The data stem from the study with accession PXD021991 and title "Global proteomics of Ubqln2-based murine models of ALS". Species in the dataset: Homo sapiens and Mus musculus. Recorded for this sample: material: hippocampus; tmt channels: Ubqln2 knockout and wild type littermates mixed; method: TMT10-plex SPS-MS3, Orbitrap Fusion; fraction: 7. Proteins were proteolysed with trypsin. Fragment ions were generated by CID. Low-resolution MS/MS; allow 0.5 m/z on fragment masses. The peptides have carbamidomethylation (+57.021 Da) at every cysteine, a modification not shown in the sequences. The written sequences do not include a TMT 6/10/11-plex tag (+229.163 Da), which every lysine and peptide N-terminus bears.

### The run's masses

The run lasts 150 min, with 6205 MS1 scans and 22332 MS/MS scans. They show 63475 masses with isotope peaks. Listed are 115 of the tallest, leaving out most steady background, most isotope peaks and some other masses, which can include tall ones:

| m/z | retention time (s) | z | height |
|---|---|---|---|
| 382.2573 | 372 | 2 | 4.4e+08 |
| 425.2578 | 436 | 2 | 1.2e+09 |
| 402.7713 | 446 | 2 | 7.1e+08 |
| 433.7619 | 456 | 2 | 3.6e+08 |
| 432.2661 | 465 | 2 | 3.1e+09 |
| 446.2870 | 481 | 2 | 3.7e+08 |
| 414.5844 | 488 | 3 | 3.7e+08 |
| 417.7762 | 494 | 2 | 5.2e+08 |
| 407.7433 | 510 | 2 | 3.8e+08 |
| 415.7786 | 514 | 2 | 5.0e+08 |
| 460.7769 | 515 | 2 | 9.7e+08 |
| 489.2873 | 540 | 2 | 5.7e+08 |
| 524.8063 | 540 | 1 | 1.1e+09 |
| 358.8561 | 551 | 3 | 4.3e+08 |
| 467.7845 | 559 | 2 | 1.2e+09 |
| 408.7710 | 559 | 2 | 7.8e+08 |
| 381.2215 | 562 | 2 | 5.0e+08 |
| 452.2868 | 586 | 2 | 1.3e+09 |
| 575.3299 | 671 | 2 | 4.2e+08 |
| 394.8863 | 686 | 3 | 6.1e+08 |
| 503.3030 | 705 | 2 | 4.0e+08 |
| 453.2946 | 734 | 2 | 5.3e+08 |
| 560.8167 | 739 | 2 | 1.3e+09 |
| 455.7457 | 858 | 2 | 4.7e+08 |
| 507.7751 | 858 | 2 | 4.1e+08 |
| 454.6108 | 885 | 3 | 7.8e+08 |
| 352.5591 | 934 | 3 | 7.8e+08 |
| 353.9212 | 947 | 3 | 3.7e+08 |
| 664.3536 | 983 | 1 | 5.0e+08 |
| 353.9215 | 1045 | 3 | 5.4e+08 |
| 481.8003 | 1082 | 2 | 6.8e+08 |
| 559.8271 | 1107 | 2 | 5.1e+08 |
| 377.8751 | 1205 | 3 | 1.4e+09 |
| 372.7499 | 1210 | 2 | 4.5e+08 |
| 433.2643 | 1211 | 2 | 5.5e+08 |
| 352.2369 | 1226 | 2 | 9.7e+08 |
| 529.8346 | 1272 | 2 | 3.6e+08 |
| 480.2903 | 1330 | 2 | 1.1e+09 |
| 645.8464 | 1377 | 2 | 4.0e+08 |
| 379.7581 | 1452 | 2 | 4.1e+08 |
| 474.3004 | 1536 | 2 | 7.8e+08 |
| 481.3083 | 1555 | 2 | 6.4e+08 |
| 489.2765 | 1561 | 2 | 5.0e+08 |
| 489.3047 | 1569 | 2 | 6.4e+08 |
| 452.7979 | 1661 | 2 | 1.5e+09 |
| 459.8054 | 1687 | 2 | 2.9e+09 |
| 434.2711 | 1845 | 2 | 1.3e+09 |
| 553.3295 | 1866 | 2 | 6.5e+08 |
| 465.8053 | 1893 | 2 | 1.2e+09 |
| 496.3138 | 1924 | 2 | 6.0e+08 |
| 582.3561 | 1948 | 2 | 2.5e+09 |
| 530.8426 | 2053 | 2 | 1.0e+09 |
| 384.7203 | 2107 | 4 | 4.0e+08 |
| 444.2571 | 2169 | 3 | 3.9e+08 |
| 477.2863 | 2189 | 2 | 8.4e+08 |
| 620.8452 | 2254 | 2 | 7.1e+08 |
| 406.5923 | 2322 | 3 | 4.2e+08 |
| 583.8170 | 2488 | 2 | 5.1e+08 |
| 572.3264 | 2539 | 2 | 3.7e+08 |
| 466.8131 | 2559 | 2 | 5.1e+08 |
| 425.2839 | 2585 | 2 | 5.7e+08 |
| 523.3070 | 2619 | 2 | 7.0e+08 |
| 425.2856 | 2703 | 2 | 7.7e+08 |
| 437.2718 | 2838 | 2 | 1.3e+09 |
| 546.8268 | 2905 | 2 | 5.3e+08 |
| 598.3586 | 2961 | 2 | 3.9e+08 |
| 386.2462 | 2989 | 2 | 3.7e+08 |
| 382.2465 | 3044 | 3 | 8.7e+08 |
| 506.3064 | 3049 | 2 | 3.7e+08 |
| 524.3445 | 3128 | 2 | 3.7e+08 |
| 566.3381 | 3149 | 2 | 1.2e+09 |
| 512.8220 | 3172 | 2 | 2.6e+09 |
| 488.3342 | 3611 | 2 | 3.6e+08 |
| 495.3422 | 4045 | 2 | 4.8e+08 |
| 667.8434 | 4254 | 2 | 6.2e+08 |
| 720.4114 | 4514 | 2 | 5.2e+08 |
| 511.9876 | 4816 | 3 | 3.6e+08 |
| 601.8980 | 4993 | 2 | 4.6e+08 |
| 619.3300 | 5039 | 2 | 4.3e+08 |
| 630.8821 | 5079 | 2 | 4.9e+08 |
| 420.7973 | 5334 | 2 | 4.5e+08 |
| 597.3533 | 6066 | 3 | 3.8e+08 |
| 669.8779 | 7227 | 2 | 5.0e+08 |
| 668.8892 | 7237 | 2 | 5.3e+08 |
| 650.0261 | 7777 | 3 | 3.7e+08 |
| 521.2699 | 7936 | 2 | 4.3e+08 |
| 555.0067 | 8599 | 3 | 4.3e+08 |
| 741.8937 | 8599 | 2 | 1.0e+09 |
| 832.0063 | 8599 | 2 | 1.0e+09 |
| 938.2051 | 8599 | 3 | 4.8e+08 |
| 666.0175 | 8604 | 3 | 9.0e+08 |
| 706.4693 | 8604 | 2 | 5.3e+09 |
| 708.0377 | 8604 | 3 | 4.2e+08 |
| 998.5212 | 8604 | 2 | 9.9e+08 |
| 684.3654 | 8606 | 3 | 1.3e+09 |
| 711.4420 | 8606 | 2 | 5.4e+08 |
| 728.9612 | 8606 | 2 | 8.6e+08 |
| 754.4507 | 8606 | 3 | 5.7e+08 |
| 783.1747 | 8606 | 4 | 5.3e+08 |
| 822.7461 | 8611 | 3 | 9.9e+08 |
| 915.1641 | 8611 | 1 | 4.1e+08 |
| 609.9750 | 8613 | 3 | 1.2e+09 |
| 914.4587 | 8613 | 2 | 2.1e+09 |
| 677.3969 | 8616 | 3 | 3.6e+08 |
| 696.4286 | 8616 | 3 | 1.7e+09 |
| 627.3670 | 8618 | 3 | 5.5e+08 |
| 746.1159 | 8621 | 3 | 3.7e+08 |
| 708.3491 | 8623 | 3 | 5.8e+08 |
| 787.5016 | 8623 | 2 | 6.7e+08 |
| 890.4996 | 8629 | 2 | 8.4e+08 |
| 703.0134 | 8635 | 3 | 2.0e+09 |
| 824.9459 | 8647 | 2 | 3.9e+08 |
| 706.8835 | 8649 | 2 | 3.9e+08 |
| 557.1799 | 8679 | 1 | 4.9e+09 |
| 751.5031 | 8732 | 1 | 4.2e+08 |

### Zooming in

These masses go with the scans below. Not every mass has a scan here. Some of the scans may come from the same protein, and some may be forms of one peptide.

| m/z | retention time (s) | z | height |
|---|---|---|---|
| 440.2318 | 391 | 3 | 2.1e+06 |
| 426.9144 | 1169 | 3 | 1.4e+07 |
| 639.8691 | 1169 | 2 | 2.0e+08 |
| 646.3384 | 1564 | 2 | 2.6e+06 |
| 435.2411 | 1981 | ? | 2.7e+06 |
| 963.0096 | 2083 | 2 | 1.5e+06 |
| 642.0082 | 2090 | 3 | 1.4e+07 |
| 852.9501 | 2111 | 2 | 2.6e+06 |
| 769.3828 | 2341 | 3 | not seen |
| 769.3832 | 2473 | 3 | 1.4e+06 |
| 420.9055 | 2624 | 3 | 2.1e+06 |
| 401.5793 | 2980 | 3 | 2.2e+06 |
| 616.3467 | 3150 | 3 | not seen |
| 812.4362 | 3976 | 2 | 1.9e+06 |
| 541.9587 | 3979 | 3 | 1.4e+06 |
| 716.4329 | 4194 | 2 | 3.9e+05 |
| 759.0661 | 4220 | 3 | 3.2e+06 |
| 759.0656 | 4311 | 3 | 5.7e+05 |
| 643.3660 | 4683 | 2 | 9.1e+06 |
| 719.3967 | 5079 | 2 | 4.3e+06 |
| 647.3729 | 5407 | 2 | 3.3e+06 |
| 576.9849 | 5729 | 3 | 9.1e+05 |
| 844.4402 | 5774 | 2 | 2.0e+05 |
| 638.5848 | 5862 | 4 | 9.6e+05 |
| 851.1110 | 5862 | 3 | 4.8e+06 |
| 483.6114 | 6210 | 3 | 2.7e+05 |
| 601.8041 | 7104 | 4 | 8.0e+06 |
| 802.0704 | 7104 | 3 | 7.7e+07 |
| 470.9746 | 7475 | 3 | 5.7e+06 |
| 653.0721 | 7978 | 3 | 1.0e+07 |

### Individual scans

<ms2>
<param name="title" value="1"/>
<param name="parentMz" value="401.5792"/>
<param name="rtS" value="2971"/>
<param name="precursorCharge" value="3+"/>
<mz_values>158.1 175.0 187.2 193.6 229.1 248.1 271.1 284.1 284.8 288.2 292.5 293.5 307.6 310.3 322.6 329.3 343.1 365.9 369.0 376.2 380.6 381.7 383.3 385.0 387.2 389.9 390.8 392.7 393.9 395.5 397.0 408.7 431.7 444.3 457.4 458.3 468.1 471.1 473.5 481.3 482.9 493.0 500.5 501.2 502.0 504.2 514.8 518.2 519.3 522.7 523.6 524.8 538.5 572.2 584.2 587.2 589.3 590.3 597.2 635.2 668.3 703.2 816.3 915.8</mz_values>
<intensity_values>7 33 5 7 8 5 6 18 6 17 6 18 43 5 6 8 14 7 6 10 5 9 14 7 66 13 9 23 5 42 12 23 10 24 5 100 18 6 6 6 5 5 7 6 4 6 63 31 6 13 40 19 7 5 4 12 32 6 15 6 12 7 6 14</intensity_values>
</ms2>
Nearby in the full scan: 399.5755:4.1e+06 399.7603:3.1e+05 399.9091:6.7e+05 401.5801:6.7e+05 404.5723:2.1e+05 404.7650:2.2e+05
First choice: RVEAMVIR
Reliability: almost certain, 99%
Annotation: 458.3: b6 2+, 387.2: y3, 514.8: b7 2+, 307.6: b3 2+, 395.5: p-H2O 3+, 175.0: y1, 589.3: y5, 518.2: y4, 408.7: b5 2+, 288.2: y2, 597.2: b3-NH3, 343.1: b4 2+, 193.6: b1 2+, 816.3: b5, 501.2: y4-NH3, 519.3: y4 isotope, 590.3: y5 isotope, 271.1: y2-NH3, 572.2: y5-NH3

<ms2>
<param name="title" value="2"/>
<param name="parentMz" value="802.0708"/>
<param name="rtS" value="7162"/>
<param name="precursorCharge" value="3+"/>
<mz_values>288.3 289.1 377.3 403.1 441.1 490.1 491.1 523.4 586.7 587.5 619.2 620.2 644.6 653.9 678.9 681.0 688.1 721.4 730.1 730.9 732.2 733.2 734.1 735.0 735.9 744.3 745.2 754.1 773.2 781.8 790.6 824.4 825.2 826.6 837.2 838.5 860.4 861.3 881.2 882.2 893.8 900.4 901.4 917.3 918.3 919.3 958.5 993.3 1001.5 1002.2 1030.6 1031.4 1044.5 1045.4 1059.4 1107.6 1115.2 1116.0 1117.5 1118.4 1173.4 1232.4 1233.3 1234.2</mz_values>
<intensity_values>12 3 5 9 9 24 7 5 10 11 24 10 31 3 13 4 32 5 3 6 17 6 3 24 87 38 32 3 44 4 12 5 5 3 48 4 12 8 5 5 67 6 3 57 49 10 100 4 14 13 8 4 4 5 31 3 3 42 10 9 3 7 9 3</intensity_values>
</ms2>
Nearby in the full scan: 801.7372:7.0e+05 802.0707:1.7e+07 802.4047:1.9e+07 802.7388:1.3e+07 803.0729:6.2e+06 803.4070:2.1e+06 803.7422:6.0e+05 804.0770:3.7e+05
First choice: HSAEVAGYQDSIGQLESDLR
Reliability: almost certain, 99%
Annotation: 893.8: b15 2+, 917.3: y8, 837.2: b14 2+, 773.2: b13 2+, 1116.0: b19 2+, 744.3: b12 2+, 688.1: b11 2+, 644.6: b10 2+, 1059.4: b18 2+, 490.1: y4, 619.2: y5, 732.2: y6, 1001.5: b17 2+, 678.9: b11-H2O 2+, 860.4: y7, 790.6: y14 2+, 586.7: b9 2+, 620.2: y5 isotope, 1117.5: y10, 403.1: y3, 441.1: b7 2+, 1030.6: y9, 861.3: y7 isotope, 1232.4: y11, 491.1: y4 isotope, 733.2: y6 isotope, 900.4: y8-NH3, 824.4: b6, 377.3: b5 2+, 881.2: b7, 781.8: y14-H2O 2+, 1044.5: b8, 1031.4: y9 isotope, 681.0: y12 2+, 901.4: y8-NH3 isotope, 826.6: y15 2+

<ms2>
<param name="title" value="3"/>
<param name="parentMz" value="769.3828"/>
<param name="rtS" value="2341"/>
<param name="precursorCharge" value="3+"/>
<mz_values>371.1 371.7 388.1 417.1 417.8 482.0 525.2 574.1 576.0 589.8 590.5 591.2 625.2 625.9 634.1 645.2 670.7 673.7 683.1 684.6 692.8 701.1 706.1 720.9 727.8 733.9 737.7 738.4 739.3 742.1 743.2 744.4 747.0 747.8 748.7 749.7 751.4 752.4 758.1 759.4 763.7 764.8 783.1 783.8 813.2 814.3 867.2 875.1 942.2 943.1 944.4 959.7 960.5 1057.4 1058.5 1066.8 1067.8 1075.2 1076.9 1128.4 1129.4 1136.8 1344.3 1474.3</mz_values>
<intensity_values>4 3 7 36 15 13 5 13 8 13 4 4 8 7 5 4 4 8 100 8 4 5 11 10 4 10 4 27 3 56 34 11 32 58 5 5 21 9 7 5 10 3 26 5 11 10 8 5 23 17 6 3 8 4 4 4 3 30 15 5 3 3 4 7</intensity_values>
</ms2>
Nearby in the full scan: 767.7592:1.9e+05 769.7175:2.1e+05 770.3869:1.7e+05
First choice: KMDESEAN(deam)EAPAGEAAAR
Reliability: almost certain, 98%
Annotation: 683.1: b8 2+, 747.8: b9 2+, 742.1: y8, 417.1: b3 2+, 743.2: y8 isotope, 738.4: b9-H2O 2+, 783.1: b10 2+, 942.2: y10, 943.1: y10 isotope, 482.0: b4 2+, 589.8: b6 2+, 574.1: y6, 813.2: y9, 625.2: b7 2+, 388.1: y4, 944.4: b4-H2O, 525.2: b5 2+, 1128.4: y12, 645.2: y7, 371.1: y4-NH3, 1344.3: y14, 959.7: b14 2+, 1129.4: y12 isotope, 371.7: y8 2+

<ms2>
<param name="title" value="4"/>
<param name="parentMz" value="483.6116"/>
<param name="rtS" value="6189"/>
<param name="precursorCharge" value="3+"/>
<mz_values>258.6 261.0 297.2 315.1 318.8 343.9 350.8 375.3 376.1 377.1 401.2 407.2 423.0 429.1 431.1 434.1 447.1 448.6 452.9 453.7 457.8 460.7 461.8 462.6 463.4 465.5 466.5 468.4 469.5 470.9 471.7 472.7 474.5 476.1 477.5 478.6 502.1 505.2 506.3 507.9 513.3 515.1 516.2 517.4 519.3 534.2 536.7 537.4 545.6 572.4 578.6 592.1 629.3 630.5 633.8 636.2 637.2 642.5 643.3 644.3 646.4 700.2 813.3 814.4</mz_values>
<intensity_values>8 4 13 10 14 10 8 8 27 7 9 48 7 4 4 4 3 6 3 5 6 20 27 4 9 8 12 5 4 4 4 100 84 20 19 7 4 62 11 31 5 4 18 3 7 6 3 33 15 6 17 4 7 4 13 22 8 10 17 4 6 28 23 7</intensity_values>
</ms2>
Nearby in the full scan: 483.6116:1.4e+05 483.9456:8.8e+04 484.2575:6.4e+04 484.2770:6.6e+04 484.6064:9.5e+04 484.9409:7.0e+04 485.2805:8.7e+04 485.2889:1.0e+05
First choice: DNVAALMEK
Reliability: almost certain, 99%
Annotation: 472.7: b7 2+, 505.2: y2, 407.2: b6 2+, 537.4: b8 2+, 700.2: b5, 376.1: y1, 813.3: b6, 636.2: y3, 477.5: p-H2O 3+, 318.8: y3 2+, 506.3: y2 isotope, 315.1: b4 2+, 375.3: y4 2+, 637.2: y3 isotope, 629.3: b4, 814.4: b6 isotope, 377.1: y1 isotope

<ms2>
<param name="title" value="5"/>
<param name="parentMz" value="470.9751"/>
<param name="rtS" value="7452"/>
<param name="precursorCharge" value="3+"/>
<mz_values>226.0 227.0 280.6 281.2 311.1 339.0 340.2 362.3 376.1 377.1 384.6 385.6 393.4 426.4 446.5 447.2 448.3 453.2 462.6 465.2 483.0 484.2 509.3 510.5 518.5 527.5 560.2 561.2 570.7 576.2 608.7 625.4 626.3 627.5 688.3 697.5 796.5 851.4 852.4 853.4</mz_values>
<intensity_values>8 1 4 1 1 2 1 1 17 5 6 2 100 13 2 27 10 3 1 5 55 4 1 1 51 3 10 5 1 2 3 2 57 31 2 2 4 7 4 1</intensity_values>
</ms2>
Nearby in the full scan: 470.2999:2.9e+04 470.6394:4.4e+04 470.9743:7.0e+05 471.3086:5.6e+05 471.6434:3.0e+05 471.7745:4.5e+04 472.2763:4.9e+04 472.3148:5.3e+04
First choice: LPSVPQIAK
Reliability: almost certain, 99%
Annotation: 393.4: y5 2+, 626.3: b4, 483.0: b7 2+, 518.5: b8 2+, 447.2: y2, 376.1: y1, 426.4: b6 2+, 448.3: y2 isotope, 560.2: y3, 851.4: b6, 465.2: p-H2O 3+, 377.1: y1 isotope, 852.4: b6 isotope, 280.6: y3 2+

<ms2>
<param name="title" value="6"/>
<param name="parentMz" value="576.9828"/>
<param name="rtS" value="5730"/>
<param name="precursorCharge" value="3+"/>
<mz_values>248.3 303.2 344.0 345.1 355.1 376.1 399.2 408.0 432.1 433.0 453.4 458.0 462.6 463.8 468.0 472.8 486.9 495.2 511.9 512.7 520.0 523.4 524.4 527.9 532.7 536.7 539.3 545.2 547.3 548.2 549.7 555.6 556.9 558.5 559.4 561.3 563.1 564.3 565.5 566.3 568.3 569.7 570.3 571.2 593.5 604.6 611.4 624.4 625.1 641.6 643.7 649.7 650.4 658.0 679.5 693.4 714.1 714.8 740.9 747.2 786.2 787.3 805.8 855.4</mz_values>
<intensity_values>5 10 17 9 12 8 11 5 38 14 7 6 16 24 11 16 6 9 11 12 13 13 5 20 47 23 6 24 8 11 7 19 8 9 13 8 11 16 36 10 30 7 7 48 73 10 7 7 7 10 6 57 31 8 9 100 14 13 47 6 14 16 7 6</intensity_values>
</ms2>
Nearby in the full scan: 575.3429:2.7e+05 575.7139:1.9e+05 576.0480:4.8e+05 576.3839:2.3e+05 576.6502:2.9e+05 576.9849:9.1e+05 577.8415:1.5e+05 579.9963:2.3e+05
First choice: unassigned

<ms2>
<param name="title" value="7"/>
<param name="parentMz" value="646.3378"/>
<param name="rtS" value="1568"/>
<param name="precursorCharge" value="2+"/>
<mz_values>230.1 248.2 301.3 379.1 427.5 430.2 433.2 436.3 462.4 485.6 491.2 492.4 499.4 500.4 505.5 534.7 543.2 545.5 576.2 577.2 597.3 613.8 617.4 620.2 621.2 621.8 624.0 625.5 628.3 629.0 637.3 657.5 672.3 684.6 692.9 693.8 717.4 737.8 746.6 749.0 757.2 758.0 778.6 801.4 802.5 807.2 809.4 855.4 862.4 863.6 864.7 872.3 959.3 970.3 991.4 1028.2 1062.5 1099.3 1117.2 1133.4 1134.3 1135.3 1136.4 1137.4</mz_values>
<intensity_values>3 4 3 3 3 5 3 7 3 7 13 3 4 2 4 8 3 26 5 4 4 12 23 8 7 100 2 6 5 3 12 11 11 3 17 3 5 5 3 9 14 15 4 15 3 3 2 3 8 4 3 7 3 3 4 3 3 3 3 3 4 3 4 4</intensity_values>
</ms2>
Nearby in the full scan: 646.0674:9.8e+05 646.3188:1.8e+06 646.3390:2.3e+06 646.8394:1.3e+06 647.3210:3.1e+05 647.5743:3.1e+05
First choice: AQ(deam)LEEASSAR
Reliability: almost certain, 99%
Annotation: 801.4: b5, 491.2: y5, 637.3: p-H2O 2+, 672.3: b4, 862.4: y8, 620.2: y6, 430.2: b2, 863.6: y8 isotope, 991.4: y9, 301.3: b1, 802.5: b5 isotope, 855.4: b6-NH3, 492.4: y5 isotope

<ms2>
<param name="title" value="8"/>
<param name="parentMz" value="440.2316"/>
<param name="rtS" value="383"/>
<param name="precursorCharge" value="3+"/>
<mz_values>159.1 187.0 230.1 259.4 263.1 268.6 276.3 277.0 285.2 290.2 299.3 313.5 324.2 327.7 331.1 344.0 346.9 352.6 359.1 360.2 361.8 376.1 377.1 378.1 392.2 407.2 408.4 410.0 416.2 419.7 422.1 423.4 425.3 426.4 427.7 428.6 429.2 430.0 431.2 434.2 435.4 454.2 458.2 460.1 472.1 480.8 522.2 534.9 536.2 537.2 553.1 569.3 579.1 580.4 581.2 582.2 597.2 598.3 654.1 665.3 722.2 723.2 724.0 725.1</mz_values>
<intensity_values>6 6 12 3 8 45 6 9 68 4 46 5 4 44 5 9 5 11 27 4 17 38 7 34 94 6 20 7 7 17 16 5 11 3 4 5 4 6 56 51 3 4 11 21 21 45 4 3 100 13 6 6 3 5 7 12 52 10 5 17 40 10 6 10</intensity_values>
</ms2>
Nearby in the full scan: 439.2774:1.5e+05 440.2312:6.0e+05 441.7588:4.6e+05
First choice: ETHGECK
Reliability: almost certain, 99%
Annotation: 536.2: y2, 392.2: b5 2+, 597.2: b3, 434.2: p-H2O 3+, 299.3: b3 2+, 480.8: y6 2+, 268.6: y2 2+, 327.7: b4 2+, 722.2: y4, 376.1: y1, 359.1: b1, 460.1: b2, 665.3: y3, 361.8: y4 2+, 537.2: y2 isotope, 352.6: y4-H2O 2+, 598.3: b3 isotope, 723.2: y4 isotope, 377.1: y1 isotope, 569.3: a3, 331.1: a1, 360.2: b1 isotope

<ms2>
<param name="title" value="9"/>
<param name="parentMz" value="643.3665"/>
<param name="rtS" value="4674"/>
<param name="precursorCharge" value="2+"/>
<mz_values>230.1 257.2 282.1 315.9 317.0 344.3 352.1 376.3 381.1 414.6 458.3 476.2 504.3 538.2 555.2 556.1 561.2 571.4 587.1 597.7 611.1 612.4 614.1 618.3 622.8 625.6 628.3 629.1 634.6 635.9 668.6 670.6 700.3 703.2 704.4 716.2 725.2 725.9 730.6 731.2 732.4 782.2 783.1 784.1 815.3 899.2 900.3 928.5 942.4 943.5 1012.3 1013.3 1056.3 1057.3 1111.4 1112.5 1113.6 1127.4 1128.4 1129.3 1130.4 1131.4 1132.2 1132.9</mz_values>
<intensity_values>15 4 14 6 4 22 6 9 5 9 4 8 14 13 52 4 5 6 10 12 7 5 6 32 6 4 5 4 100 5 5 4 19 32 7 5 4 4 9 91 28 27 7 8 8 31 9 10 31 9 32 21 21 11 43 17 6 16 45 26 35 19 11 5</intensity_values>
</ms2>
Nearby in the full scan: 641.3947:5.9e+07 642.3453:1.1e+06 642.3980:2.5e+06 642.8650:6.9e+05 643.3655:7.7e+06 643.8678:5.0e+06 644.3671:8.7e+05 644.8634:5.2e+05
First choice: NCGGIPALVR
Reliability: almost certain, 99%
Annotation: 634.6: p-H2O 2+, 731.2: b5, 555.2: y5, 1111.4: b9, 1012.3: b8, 618.3: b4, 899.2: b7, 942.4: y9, 782.2: y8, 344.3: b1, 1013.3: b8 isotope, 1112.5: b9 isotope, 504.3: b2, 538.2: y5-NH3, 943.5: y9 isotope, 900.3: b7 isotope, 476.2: a2, 783.1: y8 isotope, 315.9: a1, 561.2: b3, 556.1: y5 isotope, 458.3: y4

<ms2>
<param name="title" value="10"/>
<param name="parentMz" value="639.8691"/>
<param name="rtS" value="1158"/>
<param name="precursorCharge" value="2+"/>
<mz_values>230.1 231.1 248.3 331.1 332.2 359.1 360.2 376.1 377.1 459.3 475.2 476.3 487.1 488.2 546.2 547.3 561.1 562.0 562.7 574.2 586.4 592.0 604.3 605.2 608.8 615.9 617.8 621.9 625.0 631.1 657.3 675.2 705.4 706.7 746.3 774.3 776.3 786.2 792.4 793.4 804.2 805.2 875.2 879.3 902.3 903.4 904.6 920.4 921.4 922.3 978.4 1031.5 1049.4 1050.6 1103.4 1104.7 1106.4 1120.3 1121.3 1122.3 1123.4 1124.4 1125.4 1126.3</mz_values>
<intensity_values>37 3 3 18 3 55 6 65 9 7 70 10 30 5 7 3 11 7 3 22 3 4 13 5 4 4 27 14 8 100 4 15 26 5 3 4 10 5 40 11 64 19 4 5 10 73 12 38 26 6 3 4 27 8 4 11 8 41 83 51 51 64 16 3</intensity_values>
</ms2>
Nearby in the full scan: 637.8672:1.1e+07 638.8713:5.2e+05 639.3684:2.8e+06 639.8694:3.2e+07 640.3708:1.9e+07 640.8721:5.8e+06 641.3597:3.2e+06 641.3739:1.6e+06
First choice: EQSTEVK
Reliability: almost certain, 99%
Annotation: 631.1: p-H2O 2+, 903.4: b6, 475.2: y2, 376.1: y1, 804.2: b5, 359.1: b1, 792.4: y5, 920.4: y6, 487.1: b2, 921.4: y6 isotope, 705.4: y4, 574.2: b3, 805.2: b5 isotope, 331.1: a1, 675.2: b4, 604.3: y3, 904.6: b6 isotope, 793.4: y5 isotope, 476.3: y2 isotope, 776.3: a5, 377.1: y1 isotope, 546.2: a3, 459.3: a2, 360.2: b1 isotope, 786.2: b5-H2O, 605.2: y3 isotope, 488.2: b2 isotope, 657.3: b4-H2O, 774.3: y5-H2O, 586.4: y3-H2O

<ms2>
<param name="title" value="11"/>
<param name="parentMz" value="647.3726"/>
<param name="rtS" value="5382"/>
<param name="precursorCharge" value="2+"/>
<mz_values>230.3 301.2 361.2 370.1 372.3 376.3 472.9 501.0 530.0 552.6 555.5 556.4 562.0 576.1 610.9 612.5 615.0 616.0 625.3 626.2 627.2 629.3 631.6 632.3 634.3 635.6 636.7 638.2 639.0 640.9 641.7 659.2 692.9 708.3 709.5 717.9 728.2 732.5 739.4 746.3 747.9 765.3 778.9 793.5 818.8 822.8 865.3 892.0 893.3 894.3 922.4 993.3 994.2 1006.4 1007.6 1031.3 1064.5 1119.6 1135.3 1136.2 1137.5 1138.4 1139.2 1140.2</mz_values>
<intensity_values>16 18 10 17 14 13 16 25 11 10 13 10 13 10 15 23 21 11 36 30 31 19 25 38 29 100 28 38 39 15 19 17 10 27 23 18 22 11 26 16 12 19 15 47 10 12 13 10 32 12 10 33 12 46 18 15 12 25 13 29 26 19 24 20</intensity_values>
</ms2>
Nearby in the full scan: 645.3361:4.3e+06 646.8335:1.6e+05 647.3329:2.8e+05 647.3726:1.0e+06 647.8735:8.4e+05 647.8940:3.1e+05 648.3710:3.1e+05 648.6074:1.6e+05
First choice: AAEGTSFLLR
Reliability: almost certain, 99%
Annotation: 635.6: y5, 793.5: y7, 1006.4: b8, 638.2: p-H2O 2+, 993.3: y9, 893.3: b7, 636.7: y5 isotope, 1119.6: b9, 501.0: b3, 728.2: b6-H2O, 301.2: b1, 1007.6: b8 isotope, 659.2: b5, 746.3: b6, 372.3: b2, 894.3: b7 isotope, 994.2: y9 isotope, 922.4: y8

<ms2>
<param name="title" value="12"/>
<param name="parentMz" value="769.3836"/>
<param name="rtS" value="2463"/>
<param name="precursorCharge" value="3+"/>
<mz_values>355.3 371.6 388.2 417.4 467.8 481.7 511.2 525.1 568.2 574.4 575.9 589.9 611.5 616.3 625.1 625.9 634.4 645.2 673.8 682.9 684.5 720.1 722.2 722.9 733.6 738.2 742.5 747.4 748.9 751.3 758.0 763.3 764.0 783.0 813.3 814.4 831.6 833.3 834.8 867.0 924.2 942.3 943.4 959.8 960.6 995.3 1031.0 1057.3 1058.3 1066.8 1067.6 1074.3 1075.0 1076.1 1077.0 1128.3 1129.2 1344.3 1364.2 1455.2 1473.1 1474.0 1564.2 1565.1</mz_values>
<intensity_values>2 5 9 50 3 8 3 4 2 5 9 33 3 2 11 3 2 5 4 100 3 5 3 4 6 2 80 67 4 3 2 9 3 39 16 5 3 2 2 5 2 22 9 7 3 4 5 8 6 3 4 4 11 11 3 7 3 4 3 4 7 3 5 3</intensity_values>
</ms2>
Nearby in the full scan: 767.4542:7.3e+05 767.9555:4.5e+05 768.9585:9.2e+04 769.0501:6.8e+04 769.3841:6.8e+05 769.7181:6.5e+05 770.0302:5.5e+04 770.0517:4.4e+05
The same precursor as scan 3, but 2 min later. Shared peaks include scan 3's y4, y6, y7, y8, y8 2+, y9, y10 and y12.
First choice: KMDESEAN(deam)EAPAGEAAAR
Reliability: almost certain, 99%
Annotation: 682.9: b8 2+, 742.5: y8, 747.4: b9 2+, 417.4: b3 2+, 783.0: b10 2+, 589.9: b6 2+, 942.3: y10, 813.3: y9, 625.1: b7 2+, 388.2: y4, 763.3: p-H2O 3+, 943.4: y10 isotope, 481.7: b4 2+, 1128.3: y12, 959.8: b14 2+, 1031.0: b16 2+, 574.4: y6, 371.6: y8 2+, 867.0: b12 2+, 814.4: y9 isotope, 645.2: y7, 995.3: b15 2+, 831.6: b11 2+, 1129.2: y12 isotope, 833.3: b3

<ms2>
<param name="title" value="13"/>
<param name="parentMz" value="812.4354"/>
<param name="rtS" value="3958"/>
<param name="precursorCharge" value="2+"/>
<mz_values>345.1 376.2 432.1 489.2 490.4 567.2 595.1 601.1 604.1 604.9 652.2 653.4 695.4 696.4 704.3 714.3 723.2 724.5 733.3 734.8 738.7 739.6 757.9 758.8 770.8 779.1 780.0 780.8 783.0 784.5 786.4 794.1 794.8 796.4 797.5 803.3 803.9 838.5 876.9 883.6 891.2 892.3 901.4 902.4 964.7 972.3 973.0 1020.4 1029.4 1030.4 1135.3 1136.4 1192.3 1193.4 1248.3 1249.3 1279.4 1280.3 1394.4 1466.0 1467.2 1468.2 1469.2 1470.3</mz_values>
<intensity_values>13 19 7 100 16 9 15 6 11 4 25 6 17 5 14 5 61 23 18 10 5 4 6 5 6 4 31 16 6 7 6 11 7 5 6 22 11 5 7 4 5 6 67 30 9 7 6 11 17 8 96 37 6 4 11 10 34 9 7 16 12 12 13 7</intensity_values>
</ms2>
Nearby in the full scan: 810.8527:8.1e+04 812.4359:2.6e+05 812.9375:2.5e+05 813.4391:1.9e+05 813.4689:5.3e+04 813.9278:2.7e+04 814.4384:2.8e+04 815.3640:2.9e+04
First choice: N(deam)SYGAPAEDIK
Reliability: almost certain, 99%
Annotation: 489.2: y2, 1135.3: b9, 901.4: y6, 723.2: b5, 1136.4: b9 isotope, 1279.4: y10, 902.4: y6 isotope, 652.2: b4, 376.2: y1, 733.3: y4, 1029.4: y8, 595.1: b3, 345.1: b1, 1248.3: b10, 1020.4: b8, 1249.3: b10 isotope, 567.2: a3, 1280.3: y10 isotope, 1030.4: y8 isotope, 972.3: y7, 432.1: b2, 653.4: b4 isotope, 786.4: y5-H2O, 891.2: b7

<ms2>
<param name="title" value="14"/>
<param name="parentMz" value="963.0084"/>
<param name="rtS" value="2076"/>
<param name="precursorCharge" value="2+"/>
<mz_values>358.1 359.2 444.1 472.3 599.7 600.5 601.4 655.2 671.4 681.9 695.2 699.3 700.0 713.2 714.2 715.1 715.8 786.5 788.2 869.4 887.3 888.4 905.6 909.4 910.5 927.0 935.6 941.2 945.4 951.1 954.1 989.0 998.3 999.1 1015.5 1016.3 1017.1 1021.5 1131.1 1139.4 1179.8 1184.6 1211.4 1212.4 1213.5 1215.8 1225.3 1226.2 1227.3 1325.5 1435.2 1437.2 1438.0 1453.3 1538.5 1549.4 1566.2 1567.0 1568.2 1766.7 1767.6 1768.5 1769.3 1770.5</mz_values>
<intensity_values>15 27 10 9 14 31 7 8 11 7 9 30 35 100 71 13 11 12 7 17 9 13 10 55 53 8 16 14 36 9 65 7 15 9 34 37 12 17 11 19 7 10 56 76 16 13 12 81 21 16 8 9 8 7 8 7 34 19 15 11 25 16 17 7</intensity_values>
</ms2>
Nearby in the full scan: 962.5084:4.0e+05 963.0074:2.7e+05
First choice: QNQVSTQ(deam)PVPQEPSR
Reliability: more likely than not, 80%
Runners-up: QNQVSTQPVPQEPSR at M+1, less likely, 5%
Annotation for the leading candidate: 713.2: y6, 1226.2: y11, 1212.4: b9, 954.1: p-H2O 2+, 909.4: y8, 1016.3: b7, 699.3: b4, 359.2: y3, 1227.3: y11 isotope, 1139.4: y10, 869.4: b6-H2O, 1325.5: y12, 1213.5: b9 isotope, 998.3: b7-H2O, 358.1: b1, 786.5: b5, 671.4: a4, 1184.6: a9, 444.1: a2, 695.2: y6-H2O, 887.3: b6, 472.3: b2

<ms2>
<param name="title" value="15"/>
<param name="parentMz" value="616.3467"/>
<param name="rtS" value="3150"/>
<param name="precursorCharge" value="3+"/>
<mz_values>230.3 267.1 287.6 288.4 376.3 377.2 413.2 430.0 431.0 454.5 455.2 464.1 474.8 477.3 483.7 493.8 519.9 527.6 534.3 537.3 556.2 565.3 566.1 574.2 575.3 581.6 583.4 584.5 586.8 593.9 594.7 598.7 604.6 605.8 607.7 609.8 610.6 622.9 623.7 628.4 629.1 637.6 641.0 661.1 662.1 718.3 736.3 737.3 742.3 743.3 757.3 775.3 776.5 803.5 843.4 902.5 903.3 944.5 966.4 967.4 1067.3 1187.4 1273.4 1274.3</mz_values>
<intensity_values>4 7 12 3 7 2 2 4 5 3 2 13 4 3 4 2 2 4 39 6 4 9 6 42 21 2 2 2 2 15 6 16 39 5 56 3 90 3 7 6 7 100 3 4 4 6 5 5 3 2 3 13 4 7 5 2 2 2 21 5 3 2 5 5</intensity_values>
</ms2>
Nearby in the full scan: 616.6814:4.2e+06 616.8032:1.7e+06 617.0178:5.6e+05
First choice: GGSPLTTTQGGSPTK
Reliability: almost certain, 99%
Annotation: 637.6: b12 2+, 610.6: p-H2O 3+, 574.2: y3, 575.3: y3 isotope, 593.9: b11 2+, 464.1: b8-H2O 2+ or b8-NH3 2+, 775.3: y6, 287.6: y3 2+, 565.3: b10 2+, 376.3: y1, 718.3: y5, 431.0: b3, 736.3: b14 2+, 843.4: b7, 776.5: y6 isotope, 742.3: b6, 477.3: y2, 757.3: y6-H2O, 377.2: y1 isotope, 903.3: y7, 944.5: b8

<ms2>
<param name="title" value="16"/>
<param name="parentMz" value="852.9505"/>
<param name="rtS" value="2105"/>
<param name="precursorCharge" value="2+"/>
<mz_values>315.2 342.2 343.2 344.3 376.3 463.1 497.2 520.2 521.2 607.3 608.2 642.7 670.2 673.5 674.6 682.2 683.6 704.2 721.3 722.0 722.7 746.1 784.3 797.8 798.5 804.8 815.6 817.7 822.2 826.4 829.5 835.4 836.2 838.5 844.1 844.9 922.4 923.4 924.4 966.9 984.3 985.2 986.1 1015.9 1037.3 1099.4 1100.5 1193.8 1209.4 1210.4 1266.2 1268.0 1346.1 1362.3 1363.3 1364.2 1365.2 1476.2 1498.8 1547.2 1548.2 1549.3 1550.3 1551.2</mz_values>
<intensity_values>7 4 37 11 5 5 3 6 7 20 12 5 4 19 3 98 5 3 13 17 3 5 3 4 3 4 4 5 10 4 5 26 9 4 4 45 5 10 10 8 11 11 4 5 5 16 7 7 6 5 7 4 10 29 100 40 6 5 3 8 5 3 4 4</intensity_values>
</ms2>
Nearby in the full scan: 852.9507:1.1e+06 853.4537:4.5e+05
First choice: LPGGNN(deam)SNNSGSK
Reliability: about even, 50%
Runners-up: LPGGNNSN(deam)NSGSK, less likely, 35%; LPGGN(deam)NSNNSGSK, less likely, 10%
Annotation for the leading candidate: 682.2: y12 2+, 844.9: p-NH3 2+, 343.2: b1, 1362.3: y12, 835.4: y6, 607.3: y4, 721.3: y5, 984.3: b8, 315.2: a1, 520.2: y3, 463.1: y2, 922.4: y7, 376.3: y1, 1037.3: y8, 844.1: p-H2O 2+, 704.2: y5-NH3, 497.2: b3

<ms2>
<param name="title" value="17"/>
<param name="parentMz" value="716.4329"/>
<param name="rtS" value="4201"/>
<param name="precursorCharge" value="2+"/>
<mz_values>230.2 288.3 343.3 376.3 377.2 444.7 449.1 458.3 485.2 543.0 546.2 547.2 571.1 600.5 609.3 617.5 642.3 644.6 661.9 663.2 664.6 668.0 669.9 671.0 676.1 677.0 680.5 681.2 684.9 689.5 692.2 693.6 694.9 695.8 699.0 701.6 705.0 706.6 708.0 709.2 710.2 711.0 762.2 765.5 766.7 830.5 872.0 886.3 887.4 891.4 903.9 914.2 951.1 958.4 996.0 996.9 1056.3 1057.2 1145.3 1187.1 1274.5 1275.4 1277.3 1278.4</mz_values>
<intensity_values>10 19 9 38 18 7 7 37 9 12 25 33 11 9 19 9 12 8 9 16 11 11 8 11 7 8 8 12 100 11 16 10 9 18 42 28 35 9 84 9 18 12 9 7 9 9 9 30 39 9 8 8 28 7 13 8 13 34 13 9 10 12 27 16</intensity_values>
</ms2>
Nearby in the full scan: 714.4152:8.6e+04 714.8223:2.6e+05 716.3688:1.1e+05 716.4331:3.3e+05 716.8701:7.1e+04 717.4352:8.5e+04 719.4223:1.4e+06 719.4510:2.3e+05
First choice: AALNATDAVK
Reliability: about even, 55%
Annotation: 376.3: y1, 458.3: y2-NH3, 886.3: b7, 546.2: y3, 1056.3: b9, 571.1: a4, 762.2: y5, 485.2: b3

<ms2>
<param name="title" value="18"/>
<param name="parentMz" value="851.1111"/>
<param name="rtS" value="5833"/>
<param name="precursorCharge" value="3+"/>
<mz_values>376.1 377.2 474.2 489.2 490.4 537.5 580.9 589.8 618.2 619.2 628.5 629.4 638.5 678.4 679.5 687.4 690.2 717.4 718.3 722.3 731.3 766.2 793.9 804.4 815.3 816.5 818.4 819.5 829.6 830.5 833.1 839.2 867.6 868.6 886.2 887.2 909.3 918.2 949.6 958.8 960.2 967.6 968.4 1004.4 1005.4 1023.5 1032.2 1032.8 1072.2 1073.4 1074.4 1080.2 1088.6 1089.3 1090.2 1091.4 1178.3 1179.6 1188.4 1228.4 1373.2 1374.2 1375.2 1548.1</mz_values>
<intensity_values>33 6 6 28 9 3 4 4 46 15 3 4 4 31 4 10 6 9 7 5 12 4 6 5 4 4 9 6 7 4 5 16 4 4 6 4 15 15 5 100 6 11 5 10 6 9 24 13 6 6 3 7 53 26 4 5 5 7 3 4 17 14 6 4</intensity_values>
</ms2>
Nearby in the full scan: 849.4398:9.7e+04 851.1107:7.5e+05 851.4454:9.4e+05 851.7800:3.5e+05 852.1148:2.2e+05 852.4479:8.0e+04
First choice: SLQQEAGEDSVSSGETVELK
Reliability: almost certain, 99%
Annotation: 958.8: b17-H2O 2+, 1088.6: b19 2+, 618.2: y3, 376.1: y1, 678.4: b11-H2O 2+, 489.2: y2, 1032.2: b18 2+, 619.2: y3 isotope, 909.3: b16-H2O 2+ or b16-NH3 2+, 918.2: b16 2+, 731.3: y12-H2O 2+ or b12 2+, 967.6: b17 2+, 1004.4: y7, 687.4: b11 2+, 717.4: y4, 490.4: y2 isotope, 818.4: y5, 1023.5: b18-H2O 2+ or b18-NH3 2+, 1005.4: y7 isotope, 377.2: y1 isotope, 793.9: b14-H2O 2+, 886.2: b6, 819.5: y5 isotope, 474.2: y6 2+, 1091.4: y8, 1178.3: y9, 589.8: y9 2+, 815.3: b5, 887.2: b6 isotope, 867.6: b15 2+

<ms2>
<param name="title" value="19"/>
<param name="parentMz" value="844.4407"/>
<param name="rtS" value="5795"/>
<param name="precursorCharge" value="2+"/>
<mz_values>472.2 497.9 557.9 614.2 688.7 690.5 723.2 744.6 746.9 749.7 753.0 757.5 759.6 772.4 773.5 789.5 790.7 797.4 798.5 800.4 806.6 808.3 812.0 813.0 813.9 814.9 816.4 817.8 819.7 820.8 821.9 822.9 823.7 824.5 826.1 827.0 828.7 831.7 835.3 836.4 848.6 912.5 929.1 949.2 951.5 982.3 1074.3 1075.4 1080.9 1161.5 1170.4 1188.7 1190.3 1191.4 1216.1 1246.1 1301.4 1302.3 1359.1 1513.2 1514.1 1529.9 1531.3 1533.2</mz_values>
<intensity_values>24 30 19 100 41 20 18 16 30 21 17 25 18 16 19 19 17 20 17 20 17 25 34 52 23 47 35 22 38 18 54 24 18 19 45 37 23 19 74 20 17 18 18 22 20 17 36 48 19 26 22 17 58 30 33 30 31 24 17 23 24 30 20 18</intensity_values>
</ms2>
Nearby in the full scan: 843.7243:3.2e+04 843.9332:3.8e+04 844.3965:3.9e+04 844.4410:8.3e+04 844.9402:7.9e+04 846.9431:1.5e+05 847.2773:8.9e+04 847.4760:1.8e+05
First choice: none found

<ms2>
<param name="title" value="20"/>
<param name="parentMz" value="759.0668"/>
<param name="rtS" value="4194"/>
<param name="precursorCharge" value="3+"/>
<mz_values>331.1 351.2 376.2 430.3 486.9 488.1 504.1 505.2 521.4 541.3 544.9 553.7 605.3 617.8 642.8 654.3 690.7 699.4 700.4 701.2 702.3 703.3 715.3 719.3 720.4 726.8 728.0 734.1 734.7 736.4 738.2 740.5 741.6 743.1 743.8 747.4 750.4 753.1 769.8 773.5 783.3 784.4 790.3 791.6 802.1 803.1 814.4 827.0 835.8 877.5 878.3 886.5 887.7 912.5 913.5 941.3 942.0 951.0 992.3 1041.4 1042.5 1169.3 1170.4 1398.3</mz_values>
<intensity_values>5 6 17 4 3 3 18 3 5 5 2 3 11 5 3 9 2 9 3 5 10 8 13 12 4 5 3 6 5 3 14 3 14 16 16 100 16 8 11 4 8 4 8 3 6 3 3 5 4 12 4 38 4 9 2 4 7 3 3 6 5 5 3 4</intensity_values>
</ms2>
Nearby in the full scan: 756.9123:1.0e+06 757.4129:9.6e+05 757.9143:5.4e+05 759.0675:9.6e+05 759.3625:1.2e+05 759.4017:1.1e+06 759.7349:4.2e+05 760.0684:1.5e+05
First choice: TPIIEEEQNN(deam)SANTQK
Reliability: about even, 45%
Runners-up: TPIIEEEQN(deam)NSANTQK, less likely, 30%; TPIIEEEQNNSAN(deam)TQK, less likely, 10%; TPIIEEEQ(deam)NNSANTQK, less likely, 10%
Annotation for the leading candidate: 886.5: b14 2+, 504.1: y2, 376.2: y1, 743.1: b11 2+, 738.2: y11-NH3 2+ or y11-H2O 2+, 719.3: y4, 877.5: y6, 605.3: y3, 769.8: b12-H2O 2+, 702.3: y4-NH3, 654.3: b4, 912.5: b6, 790.3: y5, 783.3: b5, 1041.4: b7, 541.3: b3, 331.1: b1, 1042.5: b7 isotope, 617.8: y9 2+, 720.4: y4 isotope, 878.3: y6 isotope, 835.8: b13 2+, 784.4: b5 isotope, 505.2: y2 isotope, 553.7: y8 2+, 992.3: y7, 913.5: b6 isotope

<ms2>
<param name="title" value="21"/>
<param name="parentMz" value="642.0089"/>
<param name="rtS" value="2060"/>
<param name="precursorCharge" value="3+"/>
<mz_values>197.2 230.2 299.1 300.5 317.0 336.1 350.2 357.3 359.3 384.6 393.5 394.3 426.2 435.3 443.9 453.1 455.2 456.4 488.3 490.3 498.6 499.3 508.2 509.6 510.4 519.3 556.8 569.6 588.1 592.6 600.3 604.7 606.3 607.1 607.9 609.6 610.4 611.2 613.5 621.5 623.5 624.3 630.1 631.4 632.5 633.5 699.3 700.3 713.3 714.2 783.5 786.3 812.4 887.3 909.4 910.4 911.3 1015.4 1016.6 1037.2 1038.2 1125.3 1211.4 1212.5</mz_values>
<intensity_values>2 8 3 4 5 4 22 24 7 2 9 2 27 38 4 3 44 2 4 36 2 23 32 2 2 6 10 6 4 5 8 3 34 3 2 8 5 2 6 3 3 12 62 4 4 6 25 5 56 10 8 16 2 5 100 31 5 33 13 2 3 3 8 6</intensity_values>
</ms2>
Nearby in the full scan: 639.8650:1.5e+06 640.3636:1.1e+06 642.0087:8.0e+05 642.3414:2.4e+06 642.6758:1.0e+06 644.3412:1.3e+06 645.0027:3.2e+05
First choice: QNQVSTQPVPQEPSR
Reliability: almost certain, 99%
Annotation: 909.4: y8, 713.3: y6, 455.2: y8 2+, 606.3: b9 2+, 1015.4: b7, 508.2: b7 2+, 910.4: y8 isotope, 699.3: b4, 357.3: y6 2+, 499.3: b7-H2O 2+, 350.2: b4 2+, 786.3: b5, 1016.6: b7 isotope, 714.2: y6 isotope, 556.8: b8 2+, 393.5: b5 2+, 600.3: b3, 783.5: b12 2+, 1211.4: b9, 1212.5: b9 isotope, 569.6: y10 2+, 519.3: y9 2+, 613.5: y11 2+, 700.3: b4 isotope, 887.3: b6, 488.3: y4, 812.4: y7

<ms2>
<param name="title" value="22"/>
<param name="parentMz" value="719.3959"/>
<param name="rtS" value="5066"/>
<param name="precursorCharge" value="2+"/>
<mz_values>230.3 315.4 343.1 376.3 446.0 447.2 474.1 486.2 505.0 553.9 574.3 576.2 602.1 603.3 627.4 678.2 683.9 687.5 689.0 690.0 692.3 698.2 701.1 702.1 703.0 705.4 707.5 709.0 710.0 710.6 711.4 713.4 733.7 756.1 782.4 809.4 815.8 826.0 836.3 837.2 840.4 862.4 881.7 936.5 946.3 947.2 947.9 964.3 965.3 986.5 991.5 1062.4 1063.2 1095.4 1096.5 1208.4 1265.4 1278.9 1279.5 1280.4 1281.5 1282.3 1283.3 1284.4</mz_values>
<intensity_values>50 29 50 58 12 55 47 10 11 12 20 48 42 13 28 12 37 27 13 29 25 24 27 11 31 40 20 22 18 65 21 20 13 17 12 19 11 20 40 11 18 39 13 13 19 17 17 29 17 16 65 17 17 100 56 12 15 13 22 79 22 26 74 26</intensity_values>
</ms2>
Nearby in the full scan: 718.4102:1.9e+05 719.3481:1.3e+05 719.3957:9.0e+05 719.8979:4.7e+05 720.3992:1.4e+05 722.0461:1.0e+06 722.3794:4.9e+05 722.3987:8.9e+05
First choice: IMQMEEAK
Reliability: almost certain, 99%
Annotation: 1095.4: y7, 991.5: b6, 710.6: p-H2O 2+, 376.3: y1, 1096.5: y7 isotope, 447.2: y2, 343.1: b1, 576.2: y3, 474.1: b2, 602.1: b3, 836.3: y5, 705.4: y4, 862.4: b5, 964.3: y6, 574.3: a3, 946.3: y6-H2O, 965.3: y6 isotope, 1062.4: b7, 446.0: a2, 837.2: y5 isotope

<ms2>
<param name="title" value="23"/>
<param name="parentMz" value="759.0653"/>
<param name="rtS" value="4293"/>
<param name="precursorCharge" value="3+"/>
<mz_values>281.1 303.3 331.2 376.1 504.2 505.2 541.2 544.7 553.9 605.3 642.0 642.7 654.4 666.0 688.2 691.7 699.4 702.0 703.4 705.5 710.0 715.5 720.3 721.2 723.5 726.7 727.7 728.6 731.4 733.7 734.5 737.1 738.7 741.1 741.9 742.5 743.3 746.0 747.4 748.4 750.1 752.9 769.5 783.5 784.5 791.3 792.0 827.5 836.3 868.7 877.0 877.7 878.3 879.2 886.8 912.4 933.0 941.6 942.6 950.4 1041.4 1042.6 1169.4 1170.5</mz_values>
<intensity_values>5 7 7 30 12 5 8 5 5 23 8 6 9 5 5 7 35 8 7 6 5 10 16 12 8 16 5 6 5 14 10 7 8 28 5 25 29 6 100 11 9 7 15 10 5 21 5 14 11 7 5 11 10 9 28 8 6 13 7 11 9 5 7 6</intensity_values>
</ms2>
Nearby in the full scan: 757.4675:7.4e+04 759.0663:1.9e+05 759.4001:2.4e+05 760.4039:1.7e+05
First choice: TPIIEEEQNNSAN(deam)TQK
Reliability: highly likely, 95%
Annotation: 699.4: b10 2+, 376.1: y1, 743.3: b11 2+, 886.8: b14 2+, 605.3: y3, 791.3: y5, 720.3: y4, 733.7: b11-H2O 2+, 504.2: y2, 950.4: b15 2+, 836.3: b13 2+, 878.3: y6, 783.5: b5, 1041.4: b7, 654.4: b4, 541.2: b3, 912.4: b6, 1169.4: b8, 331.2: b1, 1170.5: b8 isotope, 784.5: b5 isotope, 544.7: y8-H2O 2+, 505.2: y2 isotope, 553.9: y8 2+, 1042.6: b7 isotope

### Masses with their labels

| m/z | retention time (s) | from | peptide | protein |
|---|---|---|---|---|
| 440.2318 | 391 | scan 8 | ETHGECK | Ppm1e |
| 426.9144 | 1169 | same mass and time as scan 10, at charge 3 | EQSTEVK | Oxr1 |
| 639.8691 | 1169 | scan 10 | EQSTEVK | Oxr1 |
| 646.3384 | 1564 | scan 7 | AQ(deam)LEEASSAR | Ina |
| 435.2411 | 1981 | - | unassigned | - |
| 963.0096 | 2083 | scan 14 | QNQVSTQ(deam)PVPQEPSR (uncertain) | Ctnnd2 |
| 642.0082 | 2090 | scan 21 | QNQVSTQPVPQEPSR | Ctnnd2 |
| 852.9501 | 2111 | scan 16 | LPGGNN(deam)SNNSGSK (site uncertain) | Ctnnd2 |
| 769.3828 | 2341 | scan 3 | KMDESEAN(deam)EAPAGEAAAR | Oxr1 |
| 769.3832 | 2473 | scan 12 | KMDESEAN(deam)EAPAGEAAAR | Oxr1 |
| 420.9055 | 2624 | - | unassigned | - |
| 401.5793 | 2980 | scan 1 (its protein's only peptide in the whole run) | RVEAMVIR | Dync2i2 (rests on one peptide) |
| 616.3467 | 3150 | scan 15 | GGSPLTTTQGGSPTK | Ctnnd2 |
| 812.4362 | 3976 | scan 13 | N(deam)SYGAPAEDIK | Ctnnd2 |
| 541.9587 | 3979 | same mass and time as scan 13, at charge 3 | N(deam)SYGAPAEDIK | Ctnnd2 |
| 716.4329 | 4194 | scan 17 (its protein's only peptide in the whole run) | AALNATDAVK (uncertain) | Spice1, if the peptide is right (rests on one peptide) |
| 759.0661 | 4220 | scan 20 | TPIIEEEQNN(deam)SANTQK (site uncertain) | Oxr1 |
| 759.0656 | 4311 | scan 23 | TPIIEEEQNNSAN(deam)TQK | Oxr1 |
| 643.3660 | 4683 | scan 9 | NCGGIPALVR | Ctnnd2 |
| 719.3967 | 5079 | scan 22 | IMQMEEAK | Kif21a |
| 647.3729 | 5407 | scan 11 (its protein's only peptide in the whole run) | AAEGTSFLLR | Cnnm1 (rests on one peptide) |
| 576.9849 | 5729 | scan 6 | unassigned | - |
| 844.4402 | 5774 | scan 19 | unassigned | - |
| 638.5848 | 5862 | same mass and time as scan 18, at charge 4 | SLQQEAGEDSVSSGETVELK | Oxr1 |
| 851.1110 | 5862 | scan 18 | SLQQEAGEDSVSSGETVELK | Oxr1 |
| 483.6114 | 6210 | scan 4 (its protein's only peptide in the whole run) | DNVAALMEK | Vrk1 (rests on one peptide) |
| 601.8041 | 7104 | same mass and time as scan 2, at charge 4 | HSAEVAGYQDSIGQLESDLR | Ina |
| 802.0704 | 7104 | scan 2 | HSAEVAGYQDSIGQLESDLR | Ina |
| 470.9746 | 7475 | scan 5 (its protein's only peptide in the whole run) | LPSVPQIAK | Rap1gap2 (rests on one peptide) |
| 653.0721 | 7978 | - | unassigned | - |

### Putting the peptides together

- Scans 2 and 7: 2 peptides of Alpha-internexin (Ina, P46660). These scans cover residues 152-161 and 347-366 of its 501 residues.
- Scans 3, 10, 12, 18, 20 and 23: 4 peptides of Oxidation resistance protein 1 (Oxr1, Q4KMM3). These scans cover residues 44-59, 432-438, 451-470 and 625-642 of its 866 residues.
- Scans 9, 13, 14, 15, 16 and 21: 5 peptides of Catenin delta-2 (Ctnnd2, O35927). These scans cover residues 262-276, 631-640, 963-975 and 1148-1173 of its 1247 residues.